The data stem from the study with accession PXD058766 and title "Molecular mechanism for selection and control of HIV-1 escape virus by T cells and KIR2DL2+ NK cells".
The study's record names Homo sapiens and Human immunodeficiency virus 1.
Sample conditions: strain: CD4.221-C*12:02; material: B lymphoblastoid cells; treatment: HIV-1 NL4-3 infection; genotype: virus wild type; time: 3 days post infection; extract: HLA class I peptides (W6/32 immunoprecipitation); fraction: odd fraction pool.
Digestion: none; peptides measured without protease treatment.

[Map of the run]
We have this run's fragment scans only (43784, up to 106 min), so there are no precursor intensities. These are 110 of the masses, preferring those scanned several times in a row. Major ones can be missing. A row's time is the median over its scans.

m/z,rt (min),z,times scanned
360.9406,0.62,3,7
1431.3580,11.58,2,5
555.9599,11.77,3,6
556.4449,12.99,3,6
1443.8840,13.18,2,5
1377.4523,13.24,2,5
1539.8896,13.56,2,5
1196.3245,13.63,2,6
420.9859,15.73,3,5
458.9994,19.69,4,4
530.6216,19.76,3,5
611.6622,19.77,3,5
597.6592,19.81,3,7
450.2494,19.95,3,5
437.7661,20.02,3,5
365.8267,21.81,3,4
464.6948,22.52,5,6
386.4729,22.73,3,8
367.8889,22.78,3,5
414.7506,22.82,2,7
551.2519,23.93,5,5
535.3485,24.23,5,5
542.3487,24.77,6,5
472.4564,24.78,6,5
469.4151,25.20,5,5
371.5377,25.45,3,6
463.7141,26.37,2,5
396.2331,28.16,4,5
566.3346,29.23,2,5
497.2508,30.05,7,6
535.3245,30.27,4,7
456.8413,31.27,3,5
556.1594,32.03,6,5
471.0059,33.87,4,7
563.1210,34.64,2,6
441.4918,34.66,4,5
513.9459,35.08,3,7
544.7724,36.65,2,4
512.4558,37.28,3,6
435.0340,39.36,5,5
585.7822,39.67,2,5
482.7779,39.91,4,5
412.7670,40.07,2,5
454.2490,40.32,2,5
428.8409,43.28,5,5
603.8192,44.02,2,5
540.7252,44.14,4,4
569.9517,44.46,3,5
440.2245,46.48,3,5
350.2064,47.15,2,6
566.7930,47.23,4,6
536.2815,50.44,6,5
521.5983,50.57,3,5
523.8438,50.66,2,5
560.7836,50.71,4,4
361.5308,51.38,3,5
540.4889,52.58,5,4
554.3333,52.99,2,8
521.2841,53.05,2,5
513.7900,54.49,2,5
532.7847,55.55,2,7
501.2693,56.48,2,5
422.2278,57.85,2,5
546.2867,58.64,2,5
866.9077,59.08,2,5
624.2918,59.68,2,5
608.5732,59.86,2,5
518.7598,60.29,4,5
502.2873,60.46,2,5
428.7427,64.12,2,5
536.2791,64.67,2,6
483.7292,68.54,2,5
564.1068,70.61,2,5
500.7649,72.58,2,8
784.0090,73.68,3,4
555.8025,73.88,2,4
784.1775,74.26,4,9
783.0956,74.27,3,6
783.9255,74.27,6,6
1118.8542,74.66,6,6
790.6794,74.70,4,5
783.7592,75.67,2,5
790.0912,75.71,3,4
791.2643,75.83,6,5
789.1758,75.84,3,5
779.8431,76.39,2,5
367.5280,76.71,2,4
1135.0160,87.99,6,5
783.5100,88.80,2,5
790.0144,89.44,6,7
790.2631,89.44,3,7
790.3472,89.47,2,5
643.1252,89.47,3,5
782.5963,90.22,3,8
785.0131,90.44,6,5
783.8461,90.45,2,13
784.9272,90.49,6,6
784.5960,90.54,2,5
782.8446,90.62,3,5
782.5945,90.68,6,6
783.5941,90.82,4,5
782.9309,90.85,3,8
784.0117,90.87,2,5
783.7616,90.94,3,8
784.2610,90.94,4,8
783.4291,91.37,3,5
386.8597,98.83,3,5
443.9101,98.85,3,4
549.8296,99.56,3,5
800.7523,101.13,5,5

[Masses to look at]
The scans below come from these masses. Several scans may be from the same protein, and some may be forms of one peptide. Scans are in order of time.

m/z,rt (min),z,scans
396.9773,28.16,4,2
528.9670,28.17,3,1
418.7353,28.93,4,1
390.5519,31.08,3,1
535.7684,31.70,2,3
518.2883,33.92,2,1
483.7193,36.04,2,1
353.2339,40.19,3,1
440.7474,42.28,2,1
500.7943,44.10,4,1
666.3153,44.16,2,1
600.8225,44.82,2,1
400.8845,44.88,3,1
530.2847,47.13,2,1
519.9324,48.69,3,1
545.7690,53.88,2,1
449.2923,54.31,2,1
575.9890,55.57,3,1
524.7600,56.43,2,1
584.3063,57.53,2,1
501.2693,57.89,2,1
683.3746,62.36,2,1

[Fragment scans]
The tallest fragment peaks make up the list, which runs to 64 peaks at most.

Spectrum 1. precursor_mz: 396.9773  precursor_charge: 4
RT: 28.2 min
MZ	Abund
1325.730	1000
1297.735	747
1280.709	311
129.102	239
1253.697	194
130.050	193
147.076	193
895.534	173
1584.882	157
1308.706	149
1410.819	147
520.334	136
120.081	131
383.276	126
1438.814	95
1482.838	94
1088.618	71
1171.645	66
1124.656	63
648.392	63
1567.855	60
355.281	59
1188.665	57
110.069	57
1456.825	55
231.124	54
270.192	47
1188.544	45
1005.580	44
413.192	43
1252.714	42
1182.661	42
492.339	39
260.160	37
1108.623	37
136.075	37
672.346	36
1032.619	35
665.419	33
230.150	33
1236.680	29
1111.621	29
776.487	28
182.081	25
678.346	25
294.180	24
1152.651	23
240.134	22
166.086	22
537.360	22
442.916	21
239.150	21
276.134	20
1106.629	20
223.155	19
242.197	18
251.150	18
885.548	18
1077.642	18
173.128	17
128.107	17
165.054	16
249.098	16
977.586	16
Assigned peaks:
ion	m/z
y1	147.076
y2	260.160
y5	672.346
b2	270.192
b3	383.276
b4	520.334
b5	648.392
b6	776.487
b9	1188.665
b10	1325.730
b11	1438.814
y1-NH3	130.050
b7-H2O	895.534
b9-NH3	1171.645
b10-NH3	1308.706
a2	242.197
a3	355.281
a4	492.339
a10	1297.735
a11	1410.819
prec	1584.882
int(IH-CO)	223.155
int(IH)	251.150
int(FQ)	276.134
int(HFQ)	413.192
imm H	110.069
imm F	120.081
First choice: RLIHQKHFQHIQ, probability 99%
Protein: Chitobiosyldiphosphodolichol beta-mannosyltransferase (ALG1, Q9BT22) (or a close relative)

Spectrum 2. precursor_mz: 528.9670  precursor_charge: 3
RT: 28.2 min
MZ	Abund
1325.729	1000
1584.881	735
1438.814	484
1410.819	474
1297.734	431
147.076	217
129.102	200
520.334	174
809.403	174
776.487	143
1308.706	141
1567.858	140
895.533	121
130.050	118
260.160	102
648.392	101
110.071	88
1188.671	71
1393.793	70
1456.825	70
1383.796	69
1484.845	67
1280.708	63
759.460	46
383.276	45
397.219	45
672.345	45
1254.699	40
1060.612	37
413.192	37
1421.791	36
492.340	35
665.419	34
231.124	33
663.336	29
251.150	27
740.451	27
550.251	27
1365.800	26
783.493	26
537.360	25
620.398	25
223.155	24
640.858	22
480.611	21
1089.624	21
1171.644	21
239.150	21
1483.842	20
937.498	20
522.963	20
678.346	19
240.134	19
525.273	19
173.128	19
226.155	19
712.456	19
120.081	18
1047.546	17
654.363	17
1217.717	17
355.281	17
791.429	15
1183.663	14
The same neutral mass as scan 1, in a different charge state and at about the same time. The peaks in common include scan 1's b5, b6, b9, b10, b11, y1, y2 and y5.
Assigned peaks:
ion	m/z
y1	147.076
y2	260.160
y3	397.219
y4	525.273
y5	672.345
y6	809.403
y7	937.498
b3	383.276
b4	520.334
b5	648.392
b6	776.487
b8	1060.612
b9	1188.671
b10	1325.729
b11	1438.814
y1-NH3	130.050
b6-NH3	759.460
b7-H2O	895.533
b9-NH3	1171.644
b10-NH3	1308.706
b10-H2O++	654.363
b11-NH3	1421.791
a3	355.281
a4	492.340
a5	620.398
a10	1297.734
a11	1410.819
prec-H2O+++	522.963
prec	1584.881
int(IH-CO)	223.155
int(IH)	251.150
int(HFQ)	413.192
int(HFQH)	550.251
imm H	110.071
imm F	120.081
First choice: RLIHQKHFQHIQ, probability 99%
Protein: Chitobiosyldiphosphodolichol beta-mannosyltransferase (ALG1, Q9BT22) (or a close relative)

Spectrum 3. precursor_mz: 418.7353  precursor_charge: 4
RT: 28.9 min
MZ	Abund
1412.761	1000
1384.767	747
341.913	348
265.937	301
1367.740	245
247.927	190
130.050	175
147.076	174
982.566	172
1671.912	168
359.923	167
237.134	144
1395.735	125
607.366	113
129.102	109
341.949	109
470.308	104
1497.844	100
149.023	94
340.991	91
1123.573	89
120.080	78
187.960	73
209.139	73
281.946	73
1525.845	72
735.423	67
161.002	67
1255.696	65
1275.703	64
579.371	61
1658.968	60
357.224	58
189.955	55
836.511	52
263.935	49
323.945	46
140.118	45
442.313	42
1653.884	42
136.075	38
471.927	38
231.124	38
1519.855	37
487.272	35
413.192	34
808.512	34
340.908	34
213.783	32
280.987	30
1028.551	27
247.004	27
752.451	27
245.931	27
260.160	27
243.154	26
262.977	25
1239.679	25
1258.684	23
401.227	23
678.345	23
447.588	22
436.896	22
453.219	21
Against scan 1, the neutral mass is about 87.03 Da heavier. The peaks in common include scan 1's y1 and y2. Shifted by that mass: that scan's b2 to 357.224 (b3 here), b3 to 470.308 (b4 here), b4 to 607.366 (b5 here), b5 to 735.423 (b6 here), b9 to 1275.703 (b10 here).
Assigned peaks:
ion	m/z
y1	147.076
y2	260.160
b3	357.224
b4	470.308
b5	607.366
b6	735.423
b10	1275.703
b11	1412.761
b12	1525.845
y1-NH3	130.050
b8-H2O	982.566
b10-NH3	1258.684
b11-NH3	1395.735
a4	442.313
a5	579.371
a11	1384.767
a12	1497.844
prec	1671.912
int(HFQ)	413.192
imm F	120.080
First choice: SRLIHQKHFQHIQ, probability 99%
Protein: Chitobiosyldiphosphodolichol beta-mannosyltransferase (ALG1, Q9BT22) (or a close relative)

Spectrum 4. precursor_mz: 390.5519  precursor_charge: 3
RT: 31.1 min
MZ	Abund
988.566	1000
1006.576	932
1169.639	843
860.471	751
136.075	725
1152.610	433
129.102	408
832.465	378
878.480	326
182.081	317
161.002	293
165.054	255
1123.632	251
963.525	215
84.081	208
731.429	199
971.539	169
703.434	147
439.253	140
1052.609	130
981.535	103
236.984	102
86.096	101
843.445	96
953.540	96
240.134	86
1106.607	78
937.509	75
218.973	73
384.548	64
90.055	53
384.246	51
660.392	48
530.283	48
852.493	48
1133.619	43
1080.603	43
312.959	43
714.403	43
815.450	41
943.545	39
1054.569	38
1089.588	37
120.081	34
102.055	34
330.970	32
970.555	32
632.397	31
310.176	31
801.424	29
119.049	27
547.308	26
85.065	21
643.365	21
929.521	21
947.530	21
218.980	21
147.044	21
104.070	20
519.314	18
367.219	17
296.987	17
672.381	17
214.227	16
Assigned peaks:
ion	m/z
y1	182.081
y2	310.176
b3	384.246
b4	547.308
b5	660.392
b6	731.429
b7	860.471
b8	988.566
b3-NH3	367.219
b4-NH3	530.283
b5-NH3	643.365
b6-NH3	714.403
b7-NH3	843.445
b8-H2O	970.555
b8-NH3	971.539
a4	519.314
a5	632.397
a6	703.434
prec-H2O+++	384.548
prec	1169.639
imm K-NH3	84.081
imm L/I	86.096
imm E	102.055
imm Y	136.075
First choice: RARYLAEKY, probability 99%
Protein: Elongation factor 2 (EEF2, P13639)

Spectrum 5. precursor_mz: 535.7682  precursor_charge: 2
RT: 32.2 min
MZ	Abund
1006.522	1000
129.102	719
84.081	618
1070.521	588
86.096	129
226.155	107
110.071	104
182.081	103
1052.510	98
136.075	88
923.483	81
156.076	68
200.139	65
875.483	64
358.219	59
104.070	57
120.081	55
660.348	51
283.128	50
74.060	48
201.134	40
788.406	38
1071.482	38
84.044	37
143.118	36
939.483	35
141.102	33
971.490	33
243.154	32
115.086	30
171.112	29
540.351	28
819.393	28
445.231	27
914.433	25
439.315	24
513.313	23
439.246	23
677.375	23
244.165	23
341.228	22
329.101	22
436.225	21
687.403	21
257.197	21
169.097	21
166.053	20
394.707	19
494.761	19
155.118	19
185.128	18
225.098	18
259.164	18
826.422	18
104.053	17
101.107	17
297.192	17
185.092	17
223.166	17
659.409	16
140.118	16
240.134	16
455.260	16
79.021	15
Assigned peaks:
ion	m/z
y1	182.081
y2	283.128
b2	185.128
b3	341.228
b5	513.313
b6	660.348
b7	788.406
b7++	394.707
b8++	445.231
b8-H2O++	436.225
prec	1070.521
imm T	74.060
imm Q-NH3	84.044
imm L/I	86.096
imm M	104.053
imm Y	136.075
First choice: IARATM(ox)QTY, probability 90%
Protein: Conserved oligomeric Golgi complex subunit 7 (COG7, P83436)

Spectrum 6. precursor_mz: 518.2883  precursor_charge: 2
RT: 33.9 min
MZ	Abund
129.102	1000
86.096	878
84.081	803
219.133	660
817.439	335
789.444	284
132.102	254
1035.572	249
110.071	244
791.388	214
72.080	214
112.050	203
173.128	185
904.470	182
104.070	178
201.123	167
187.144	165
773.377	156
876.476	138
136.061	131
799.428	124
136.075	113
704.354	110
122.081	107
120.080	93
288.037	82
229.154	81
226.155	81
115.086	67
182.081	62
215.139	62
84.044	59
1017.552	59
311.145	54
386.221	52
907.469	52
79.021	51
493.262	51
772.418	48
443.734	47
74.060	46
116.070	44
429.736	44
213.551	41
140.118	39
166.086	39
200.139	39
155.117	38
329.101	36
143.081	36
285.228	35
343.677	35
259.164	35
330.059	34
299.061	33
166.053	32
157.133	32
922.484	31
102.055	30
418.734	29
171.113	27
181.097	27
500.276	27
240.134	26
Assigned peaks:
ion	m/z
y1	132.102
y2	219.133
y9	907.469
b7	704.354
b8	817.439
b9	904.470
y2-H2O	201.123
b7-H2O++	343.677
b8-H2O	799.428
b9-H2O++	443.734
a8	789.444
a9	876.476
imm T	74.060
imm K-NH3	84.081
imm L/I	86.096
First choice: KTKDSGSISL, probability 90%
Protein: STE20-like serine/threonine-protein kinase (SLK, Q9H2G2)

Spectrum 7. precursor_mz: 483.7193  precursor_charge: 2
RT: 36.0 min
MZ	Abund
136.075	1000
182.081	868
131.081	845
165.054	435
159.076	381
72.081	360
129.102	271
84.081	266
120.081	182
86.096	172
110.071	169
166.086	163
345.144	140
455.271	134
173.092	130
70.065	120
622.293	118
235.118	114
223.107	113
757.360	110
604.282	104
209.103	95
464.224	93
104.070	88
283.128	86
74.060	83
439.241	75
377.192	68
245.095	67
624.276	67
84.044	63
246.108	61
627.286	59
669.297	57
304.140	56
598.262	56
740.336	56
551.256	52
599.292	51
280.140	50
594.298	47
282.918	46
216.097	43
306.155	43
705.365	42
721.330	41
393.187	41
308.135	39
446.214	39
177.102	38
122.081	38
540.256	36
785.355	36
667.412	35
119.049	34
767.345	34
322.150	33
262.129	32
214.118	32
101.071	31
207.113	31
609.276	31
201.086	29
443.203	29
Assigned peaks:
ion	m/z
y1	182.081
y2	345.144
y5	624.276
y6	721.330
b2	159.076
b3	246.108
b6	551.256
b7	622.293
b8	785.355
b7-H2O	604.282
b8-H2O	767.345
a2	131.081
a7	594.298
a8	757.360
int(HA)	209.103
int(PH)	235.118
int(HAA)	280.140
int(SPH-H2O)	304.140
int(PHA)	306.155
int(SPH)	322.150
int(PHAA)	377.192
int(ASPH)	393.187
int(HAAY)	443.203
int(PHAAY)	540.256
imm P	70.065
imm H	110.071
imm Y	136.075
First choice: SASPHAAYY, probability 99%
Protein: Malignant fibrous histiocytoma-amplified sequence 1 (MFHAS1, Q9Y4C4)

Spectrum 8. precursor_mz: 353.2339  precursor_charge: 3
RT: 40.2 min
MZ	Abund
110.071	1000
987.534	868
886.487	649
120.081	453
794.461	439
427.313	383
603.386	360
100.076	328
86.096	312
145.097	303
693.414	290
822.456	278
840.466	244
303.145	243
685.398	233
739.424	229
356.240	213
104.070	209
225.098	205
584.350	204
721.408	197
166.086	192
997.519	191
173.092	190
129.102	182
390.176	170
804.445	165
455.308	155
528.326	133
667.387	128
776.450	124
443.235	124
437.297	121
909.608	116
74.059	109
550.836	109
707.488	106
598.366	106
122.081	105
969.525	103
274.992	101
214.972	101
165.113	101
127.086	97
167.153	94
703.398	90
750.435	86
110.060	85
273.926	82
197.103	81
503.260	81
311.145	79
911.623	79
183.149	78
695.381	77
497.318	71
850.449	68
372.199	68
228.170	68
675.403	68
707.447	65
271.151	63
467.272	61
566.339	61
Assigned peaks:
ion	m/z
y1	166.086
y5	603.386
b3	356.240
b4	455.308
b4-H2O	437.297
a4	427.313
imm L/I	86.096
imm F	120.081
First choice: RAKVPIVKF, probability 90%
Protein: Poly(A) RNA polymerase GLD2 (TENT2, Q6PIY7)

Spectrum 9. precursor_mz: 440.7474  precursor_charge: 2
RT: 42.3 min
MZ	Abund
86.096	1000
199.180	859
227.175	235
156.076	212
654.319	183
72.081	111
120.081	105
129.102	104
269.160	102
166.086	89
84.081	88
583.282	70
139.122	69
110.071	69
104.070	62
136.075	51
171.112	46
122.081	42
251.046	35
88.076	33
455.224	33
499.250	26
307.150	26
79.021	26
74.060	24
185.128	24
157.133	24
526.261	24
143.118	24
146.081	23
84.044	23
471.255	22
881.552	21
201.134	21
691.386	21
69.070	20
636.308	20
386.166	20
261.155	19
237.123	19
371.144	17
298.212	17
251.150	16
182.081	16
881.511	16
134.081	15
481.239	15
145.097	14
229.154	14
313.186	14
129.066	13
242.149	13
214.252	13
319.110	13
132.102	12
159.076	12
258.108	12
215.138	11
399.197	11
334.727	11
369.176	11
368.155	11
Assigned peaks:
ion	m/z
y1	156.076
y2	269.160
y4	455.224
y5	526.261
y6	583.282
y7	654.319
b2	227.175
b3	298.212
y2-H2O	251.150
y7-H2O	636.308
a2	199.180
int(AG)	129.066
int(IA-CO)	157.133
int(IA)	185.128
int(IAG)	242.149
int(AGE)	258.108
int(IAGA)	313.186
imm E-H2O	84.044
imm L/I	86.096
imm H	110.071
First choice: IIAGAGELH, probability 99%
Protein: Elongation factor 2 (EEF2, P13639)

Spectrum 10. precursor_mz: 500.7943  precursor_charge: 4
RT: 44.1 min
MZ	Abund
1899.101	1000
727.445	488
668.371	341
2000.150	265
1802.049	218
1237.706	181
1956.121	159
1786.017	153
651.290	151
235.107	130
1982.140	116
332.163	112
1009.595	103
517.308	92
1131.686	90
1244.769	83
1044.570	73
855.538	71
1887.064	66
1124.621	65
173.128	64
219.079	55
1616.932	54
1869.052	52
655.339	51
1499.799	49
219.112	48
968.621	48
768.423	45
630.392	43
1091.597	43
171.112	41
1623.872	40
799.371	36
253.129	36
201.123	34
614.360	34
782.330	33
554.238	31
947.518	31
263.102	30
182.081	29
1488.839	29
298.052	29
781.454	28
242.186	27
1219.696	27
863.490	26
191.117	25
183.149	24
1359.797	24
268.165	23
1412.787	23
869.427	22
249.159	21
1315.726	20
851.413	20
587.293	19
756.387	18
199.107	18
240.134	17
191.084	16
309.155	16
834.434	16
Assigned peaks:
ion	m/z
y4	517.308
y5	630.392
y6	727.445
y7	855.538
y8	968.621
y9	1131.686
y10	1244.769
y11	1359.797
y12	1488.839
y13	1616.932
y15	1802.049
y16	1899.101
b2	199.107
b7	756.387
b16	1869.052
a2	171.112
prec	2000.150
int(LK)	242.186
int(PGKKED)	655.339
First choice: TPGKKEDLYLKPIQRTI, probability 99%
Protein: Elongation factor 2 (EEF2, P13639)

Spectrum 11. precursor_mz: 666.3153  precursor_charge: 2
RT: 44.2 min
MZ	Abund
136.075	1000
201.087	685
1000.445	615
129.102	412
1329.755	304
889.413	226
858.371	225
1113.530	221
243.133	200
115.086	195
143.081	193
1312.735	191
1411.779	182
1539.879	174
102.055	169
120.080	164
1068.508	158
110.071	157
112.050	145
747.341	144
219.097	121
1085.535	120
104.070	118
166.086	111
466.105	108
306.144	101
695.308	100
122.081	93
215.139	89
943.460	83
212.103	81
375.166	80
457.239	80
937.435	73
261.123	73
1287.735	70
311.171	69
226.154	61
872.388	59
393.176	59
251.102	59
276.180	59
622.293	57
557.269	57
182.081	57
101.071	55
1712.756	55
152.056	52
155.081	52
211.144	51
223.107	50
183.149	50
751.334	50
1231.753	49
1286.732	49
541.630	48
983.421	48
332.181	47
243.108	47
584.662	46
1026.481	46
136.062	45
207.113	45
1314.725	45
Assigned peaks:
ion	m/z
y2	219.097
y3	332.181
y9	1026.481
b2	143.081
b3	306.144
b4	393.176
b8	872.388
b9	1000.445
b10	1113.530
b10++	557.269
y2-H2O	201.087
b4-H2O	375.166
b9-NH3	983.421
a2	115.086
a10	1085.535
int(LE-CO)	215.139
int(YS-CO)	223.107
int(NQ)	243.108
int(LE)	243.133
int(YS)	251.102
imm Q	101.071
imm E	102.055
imm H	110.071
imm Y	136.075
First choice: AAYSVEHNQLEA, probability 99%
Protein: Protein PRRC2C (PRRC2C, Q9Y520)

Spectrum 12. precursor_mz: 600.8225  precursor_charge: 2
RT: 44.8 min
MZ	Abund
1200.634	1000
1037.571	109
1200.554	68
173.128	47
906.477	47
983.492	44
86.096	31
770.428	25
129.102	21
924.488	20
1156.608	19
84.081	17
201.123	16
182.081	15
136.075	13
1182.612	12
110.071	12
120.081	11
Assigned peaks:
ion	m/z
y1	182.081
y5	770.428
b2	201.123
b7	906.477
y7-NH3	983.492
a2	173.128
prec	1200.634
imm L/I	86.096
imm Y	136.075
First choice: SITERYRIY, probability 99%
Protein: Interferon-induced protein 44-like (IFI44L, Q53G44)

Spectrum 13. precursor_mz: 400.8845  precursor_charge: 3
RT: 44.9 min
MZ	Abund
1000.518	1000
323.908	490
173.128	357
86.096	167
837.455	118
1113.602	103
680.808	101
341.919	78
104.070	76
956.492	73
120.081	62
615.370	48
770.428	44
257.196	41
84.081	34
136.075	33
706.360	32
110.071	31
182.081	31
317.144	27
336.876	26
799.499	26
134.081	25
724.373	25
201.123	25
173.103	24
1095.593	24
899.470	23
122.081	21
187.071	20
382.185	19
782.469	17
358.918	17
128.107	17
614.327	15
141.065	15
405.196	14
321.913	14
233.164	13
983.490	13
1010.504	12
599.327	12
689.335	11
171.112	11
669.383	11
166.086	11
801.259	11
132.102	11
The same neutral mass as scan 12, in a different charge state and at about the same time. The peaks in common include scan 12's b2, y1 and y5.
Assigned peaks:
ion	m/z
y1	182.081
y4	614.327
y5	770.428
y6	899.470
y7	1000.518
y8	1113.602
b2	201.123
y7-NH3	983.490
y8-H2O	1095.593
a2	173.128
imm L/I	86.096
imm Y	136.075
First choice: SITERYRIY, probability 99%
Protein: Interferon-induced protein 44-like (IFI44L, Q53G44)

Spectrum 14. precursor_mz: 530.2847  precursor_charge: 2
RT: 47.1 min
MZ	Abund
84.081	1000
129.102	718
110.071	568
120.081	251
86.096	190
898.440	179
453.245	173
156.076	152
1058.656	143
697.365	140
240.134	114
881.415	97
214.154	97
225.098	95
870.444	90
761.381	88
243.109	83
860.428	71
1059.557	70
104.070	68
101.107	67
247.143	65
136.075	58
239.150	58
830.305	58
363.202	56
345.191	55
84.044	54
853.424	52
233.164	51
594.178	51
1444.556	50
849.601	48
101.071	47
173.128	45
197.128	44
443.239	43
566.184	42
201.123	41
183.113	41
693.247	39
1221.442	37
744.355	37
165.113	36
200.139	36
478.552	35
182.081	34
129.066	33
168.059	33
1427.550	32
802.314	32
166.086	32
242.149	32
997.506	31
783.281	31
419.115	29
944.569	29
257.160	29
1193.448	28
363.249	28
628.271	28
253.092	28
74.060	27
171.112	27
Assigned peaks:
ion	m/z
y1	156.076
y2	243.109
y4	453.245
y6	697.365
y7	860.428
b2	200.139
b3	363.202
y2-H2O	225.098
b2-NH3	183.113
b3-H2O	345.191
a1	101.107
prec	1059.557
imm K-NH3	84.081
imm L/I	86.096
imm H	110.071
imm F	120.081
imm Y	136.075
First choice: KAYPFPLSH, probability 99%
Protein: Zinc finger protein 302 (ZNF302, Q9NR11)

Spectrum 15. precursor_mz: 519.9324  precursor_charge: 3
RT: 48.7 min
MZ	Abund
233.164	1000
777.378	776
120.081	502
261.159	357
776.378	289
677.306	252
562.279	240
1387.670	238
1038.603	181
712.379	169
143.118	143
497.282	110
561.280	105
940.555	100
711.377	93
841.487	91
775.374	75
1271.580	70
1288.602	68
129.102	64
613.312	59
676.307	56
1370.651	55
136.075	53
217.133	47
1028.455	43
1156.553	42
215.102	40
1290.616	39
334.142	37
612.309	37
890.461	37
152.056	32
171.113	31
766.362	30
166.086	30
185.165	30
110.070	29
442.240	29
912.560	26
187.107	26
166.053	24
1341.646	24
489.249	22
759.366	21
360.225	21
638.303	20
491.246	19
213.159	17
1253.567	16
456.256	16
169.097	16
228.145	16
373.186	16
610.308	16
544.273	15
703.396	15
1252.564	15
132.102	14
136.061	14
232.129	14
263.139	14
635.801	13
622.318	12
Assigned peaks:
ion	m/z
y2	232.129
y3	360.225
y5	622.318
y10	1290.616
y11	1387.670
b2	171.113
y2-NH3	215.102
y11-NH3	1370.651
a2	143.118
imm H	110.070
imm F	120.081
First choice: GIPFQQHQFDKNV, probability 90%
Protein: Alpha-N-acetylglucosaminidase (NAGLU, P54802)

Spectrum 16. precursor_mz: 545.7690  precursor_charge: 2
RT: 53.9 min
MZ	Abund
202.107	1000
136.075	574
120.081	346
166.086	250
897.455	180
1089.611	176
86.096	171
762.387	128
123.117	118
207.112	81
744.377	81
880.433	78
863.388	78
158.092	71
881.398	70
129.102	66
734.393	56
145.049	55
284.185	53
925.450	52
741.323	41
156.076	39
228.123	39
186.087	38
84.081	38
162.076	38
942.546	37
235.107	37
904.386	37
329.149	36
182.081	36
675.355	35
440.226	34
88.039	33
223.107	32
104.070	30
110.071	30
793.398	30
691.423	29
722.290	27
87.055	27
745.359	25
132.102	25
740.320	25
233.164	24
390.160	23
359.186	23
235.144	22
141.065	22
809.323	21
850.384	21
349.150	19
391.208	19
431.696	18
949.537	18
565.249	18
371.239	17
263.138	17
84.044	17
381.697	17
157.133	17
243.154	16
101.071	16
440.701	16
Assigned peaks:
ion	m/z
y1	166.086
y2	329.149
b2	235.107
b3	391.208
b6	675.355
b7	762.387
b7++	381.697
b8	925.450
b7-H2O	744.377
b7-NH3	745.359
a2	207.112
a7	734.393
a8	897.455
imm L/I	86.096
imm N	87.055
imm F	120.081
imm Y	136.075
First choice: YARIGNSYF, probability 99%
Protein: Stress-induced-phosphoprotein 1 (STIP1, P31948)

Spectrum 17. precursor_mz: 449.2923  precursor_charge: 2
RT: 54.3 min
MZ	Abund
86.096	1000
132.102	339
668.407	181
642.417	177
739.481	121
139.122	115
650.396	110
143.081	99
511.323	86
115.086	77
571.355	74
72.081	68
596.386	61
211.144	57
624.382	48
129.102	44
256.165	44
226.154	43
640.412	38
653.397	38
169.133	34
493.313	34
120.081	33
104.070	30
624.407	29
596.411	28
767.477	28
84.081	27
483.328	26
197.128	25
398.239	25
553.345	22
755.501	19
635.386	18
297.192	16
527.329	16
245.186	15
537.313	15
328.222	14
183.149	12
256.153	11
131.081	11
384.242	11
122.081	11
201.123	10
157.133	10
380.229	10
Assigned peaks:
ion	m/z
y1	132.102
y2	245.186
y6	642.417
y7	755.501
b2	143.081
b3	256.165
b7	653.397
y3-H2O	328.222
y6-H2O	624.407
b7-H2O	635.386
a2	115.086
int(LP-CO)	183.149
int(LP)	211.144
int(PK)	226.154
int(PKA)	297.192
int(PKAT)	398.239
int(PKATI)	511.323
imm K-NH3	84.081
imm L/I	86.096
First choice: AALPKATIL, probability 85%; or AALLLGNLL, probability 5%
Protein: Leucine-rich repeat-containing protein 59 (LRRC59, Q96AG4)

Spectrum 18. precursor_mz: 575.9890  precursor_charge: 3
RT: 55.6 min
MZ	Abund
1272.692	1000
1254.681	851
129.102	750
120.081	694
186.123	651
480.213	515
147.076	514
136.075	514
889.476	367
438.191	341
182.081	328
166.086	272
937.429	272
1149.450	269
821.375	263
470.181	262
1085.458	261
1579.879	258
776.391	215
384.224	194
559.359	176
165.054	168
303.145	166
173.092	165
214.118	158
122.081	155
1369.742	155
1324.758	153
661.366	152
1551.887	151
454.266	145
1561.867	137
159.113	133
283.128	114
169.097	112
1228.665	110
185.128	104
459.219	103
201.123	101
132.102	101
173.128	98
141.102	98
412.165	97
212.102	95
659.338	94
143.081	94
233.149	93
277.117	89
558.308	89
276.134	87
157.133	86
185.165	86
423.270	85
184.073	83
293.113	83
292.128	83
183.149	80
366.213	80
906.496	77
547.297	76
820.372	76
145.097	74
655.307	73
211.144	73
Assigned peaks:
ion	m/z
y2	147.076
y5	454.266
b7	661.366
b8	776.391
b9	889.476
b13	1272.692
b14	1369.742
b16	1579.879
b13-H2O	1254.681
b16-H2O	1561.867
a16	1551.887
int(AFG)	276.134
int(FGS)	292.128
int(KPGT)	384.224
imm F	120.081
First choice: KAFGSGIDIKPGTPPIAG, probability 90%
Protein: Protein PRRC2C (PRRC2C, Q9Y520)

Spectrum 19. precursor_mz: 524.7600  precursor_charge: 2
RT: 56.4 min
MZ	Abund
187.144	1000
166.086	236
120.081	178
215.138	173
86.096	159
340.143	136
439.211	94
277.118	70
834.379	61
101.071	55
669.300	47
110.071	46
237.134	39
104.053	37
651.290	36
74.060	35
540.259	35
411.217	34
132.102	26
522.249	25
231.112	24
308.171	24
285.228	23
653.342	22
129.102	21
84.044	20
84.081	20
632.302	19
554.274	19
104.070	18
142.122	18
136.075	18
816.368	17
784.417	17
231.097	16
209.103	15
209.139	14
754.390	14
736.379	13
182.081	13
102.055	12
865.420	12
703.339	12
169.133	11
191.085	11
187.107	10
Assigned peaks:
ion	m/z
y1	166.086
y5	632.302
y6	703.339
y7	834.379
b2	215.138
b5	554.274
b6	653.342
b7	754.390
y2-H2O	277.118
y7-H2O	816.368
b7-H2O	736.379
b8-H2O	865.420
a1	74.060
a2	187.144
int(AH)	209.103
int(HV-CO)	209.139
int(TE)	231.097
int(HV)	237.134
int(AHV)	308.171
int(MAH)	340.143
int(MAHV)	439.211
imm E-H2O	84.044
imm L/I	86.096
imm E	102.055
imm M	104.053
imm H	110.071
imm F	120.081
First choice: TIMAHVTEF, probability 99%
Protein: E3 SUMO-protein ligase ZNF451 (ZNF451, Q9Y4E5)

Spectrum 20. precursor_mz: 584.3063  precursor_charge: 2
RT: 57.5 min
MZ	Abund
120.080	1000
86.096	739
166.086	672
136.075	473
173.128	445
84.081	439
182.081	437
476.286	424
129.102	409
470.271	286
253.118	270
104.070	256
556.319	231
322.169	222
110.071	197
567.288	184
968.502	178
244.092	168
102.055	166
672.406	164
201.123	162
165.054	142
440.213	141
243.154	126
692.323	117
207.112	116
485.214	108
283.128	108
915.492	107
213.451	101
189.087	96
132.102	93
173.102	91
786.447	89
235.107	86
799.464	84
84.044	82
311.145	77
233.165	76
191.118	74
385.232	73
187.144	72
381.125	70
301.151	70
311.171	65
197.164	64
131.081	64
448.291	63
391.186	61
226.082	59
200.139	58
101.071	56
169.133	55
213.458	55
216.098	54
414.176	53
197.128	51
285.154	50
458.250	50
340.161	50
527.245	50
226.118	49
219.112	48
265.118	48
Assigned peaks:
ion	m/z
y1	166.086
y2	253.118
y6	692.323
b2	200.139
b4	476.286
b6	672.406
b7	786.447
b8	915.492
b8++	458.250
y2-H2O	235.107
a4	448.291
int(PV-CO)	169.133
int(PV)	197.128
int(NE-CO)	216.098
int(NE-H2O)	226.082
int(NE)	244.092
int(PVN)	311.171
int(PVNE)	440.213
int(PVNES)	527.245
imm E-H2O	84.044
imm K-NH3	84.081
imm L/I	86.096
imm E	102.055
imm F	120.080
imm Y	136.075
First choice: KAYLPVNESF, probability 99%
Protein: Elongation factor 2 (EEF2, P13639)

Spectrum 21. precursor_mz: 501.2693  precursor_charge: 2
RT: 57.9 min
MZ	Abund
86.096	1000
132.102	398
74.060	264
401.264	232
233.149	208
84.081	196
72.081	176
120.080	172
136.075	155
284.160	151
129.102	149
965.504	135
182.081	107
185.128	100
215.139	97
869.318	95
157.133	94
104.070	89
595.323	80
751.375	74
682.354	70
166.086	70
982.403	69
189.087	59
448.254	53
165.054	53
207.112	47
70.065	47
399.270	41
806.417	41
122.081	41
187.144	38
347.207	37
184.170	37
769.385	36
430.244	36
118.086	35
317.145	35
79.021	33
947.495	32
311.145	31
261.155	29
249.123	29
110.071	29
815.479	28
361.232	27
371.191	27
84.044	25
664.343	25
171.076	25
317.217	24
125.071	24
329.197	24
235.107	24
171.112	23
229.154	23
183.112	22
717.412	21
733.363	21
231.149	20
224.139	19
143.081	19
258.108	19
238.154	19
Assigned peaks:
ion	m/z
y1	132.102
y2	233.149
b3	347.207
b4	448.254
b5	595.323
b6	682.354
b7	769.385
y2-H2O	215.139
b2-NH3	183.112
b3-H2O	329.197
b4-H2O	430.244
b6-H2O	664.343
b7-H2O	751.375
int(ST-H2O)	171.076
int(ST)	189.087
int(FS-CO)	207.112
int(FS)	235.107
int(FT)	249.123
imm T	74.060
imm K-NH3	84.081
imm L/I	86.096
imm F	120.080
First choice: KAFTFSSTL, probability 99%
Protein: Zinc finger protein 716 (ZNF716, A6NP11)

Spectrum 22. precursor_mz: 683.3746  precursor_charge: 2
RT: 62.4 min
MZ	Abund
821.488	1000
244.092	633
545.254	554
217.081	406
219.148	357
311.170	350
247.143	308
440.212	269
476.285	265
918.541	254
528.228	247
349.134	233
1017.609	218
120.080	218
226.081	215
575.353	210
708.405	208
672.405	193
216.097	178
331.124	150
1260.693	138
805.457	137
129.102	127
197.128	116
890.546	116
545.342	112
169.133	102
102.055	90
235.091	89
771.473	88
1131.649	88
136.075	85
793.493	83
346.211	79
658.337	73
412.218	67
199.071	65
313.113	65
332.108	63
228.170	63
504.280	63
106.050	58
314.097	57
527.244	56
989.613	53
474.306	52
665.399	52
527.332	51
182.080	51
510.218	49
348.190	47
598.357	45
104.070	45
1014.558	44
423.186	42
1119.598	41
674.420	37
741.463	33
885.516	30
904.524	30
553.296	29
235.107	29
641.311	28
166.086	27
Assigned peaks:
ion	m/z
y1	106.050
y2	235.091
y3	349.134
y5	545.254
y6	658.337
y10	1119.598
b2	247.143
b3	346.211
b4	474.306
b5	545.342
b6	708.405
b7	821.488
b8	918.541
b9	1017.609
b10	1131.649
b11	1260.693
y2-H2O	217.081
y3-H2O	331.124
y3-NH3	332.108
y5-H2O	527.244
y5-NH3	528.228
y6-NH3	641.311
b5-H2O	527.332
a2	219.148
a7	793.493
a8	890.546
a9	989.613
int(PV-CO)	169.133
int(PV)	197.128
int(NE-CO)	216.097
int(NE-H2O)	226.081
int(VK)	228.170
int(AY)	235.107
int(NE)	244.092
int(PVN)	311.170
int(AYL)	348.190
int(PVNE)	440.212
int(KAYL)	476.285
imm E	102.055
imm F	120.080
imm Y	136.075
First choice: FVVKAYLPVNES, probability 99%
Protein: Elongation factor 2 (EEF2, P13639)

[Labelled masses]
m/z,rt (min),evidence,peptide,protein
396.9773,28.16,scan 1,RLIHQKHFQHIQ,ALG1 (or a close relative)
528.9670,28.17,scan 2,RLIHQKHFQHIQ,ALG1 (or a close relative)
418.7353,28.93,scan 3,SRLIHQKHFQHIQ,ALG1 (or a close relative)
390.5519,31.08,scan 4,RARYLAEKY,EEF2
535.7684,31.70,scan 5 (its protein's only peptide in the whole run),IARATM(ox)QTY,COG7 (rests on one peptide)
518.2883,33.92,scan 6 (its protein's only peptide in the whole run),KTKDSGSISL,SLK (rests on one peptide)
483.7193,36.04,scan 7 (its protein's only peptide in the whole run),SASPHAAYY,MFHAS1 (rests on one peptide)
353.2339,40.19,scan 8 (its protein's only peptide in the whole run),RAKVPIVKF,TENT2 (rests on one peptide)
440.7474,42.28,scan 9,IIAGAGELH,EEF2
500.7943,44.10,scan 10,TPGKKEDLYLKPIQRTI,EEF2
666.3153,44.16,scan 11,AAYSVEHNQLEA,PRRC2C
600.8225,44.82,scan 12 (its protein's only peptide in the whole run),SITERYRIY,IFI44L (rests on one peptide)
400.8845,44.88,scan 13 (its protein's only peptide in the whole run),SITERYRIY,IFI44L (rests on one peptide)
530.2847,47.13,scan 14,KAYPFPLSH,ZNF302
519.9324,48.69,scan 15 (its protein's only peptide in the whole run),GIPFQQHQFDKNV,NAGLU (rests on one peptide)
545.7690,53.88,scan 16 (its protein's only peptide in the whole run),YARIGNSYF,STIP1 (rests on one peptide)
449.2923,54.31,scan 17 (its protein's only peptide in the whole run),AALPKATIL,LRRC59 (rests on one peptide)
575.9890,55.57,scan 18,KAFGSGIDIKPGTPPIAG,PRRC2C
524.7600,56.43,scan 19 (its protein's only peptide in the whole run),TIMAHVTEF,ZNF451 (rests on one peptide)
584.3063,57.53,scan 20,KAYLPVNESF,EEF2
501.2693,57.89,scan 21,KAFTFSSTL,ZNF716
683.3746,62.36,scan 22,FVVKAYLPVNES,EEF2

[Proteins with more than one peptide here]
- Scans 1, 2 and 3: 2 peptides of Chitobiosyldiphosphodolichol beta-mannosyltransferase (ALG1, Q9BT22). These scans cover residues 330-342 of its 464 residues. Each could also come from a close relative.
- Scans 4, 9, 10, 20 and 22: 5 peptides of Elongation factor 2 (EEF2, P13639). These scans cover residues 435-451, 545-553, 631-639 and 782-794 of its 858 residues.
- Scans 11 and 18: 2 peptides of Protein PRRC2C (PRRC2C, Q9Y520). These scans cover residues 845-856 and 2661-2678 of its 2896 residues.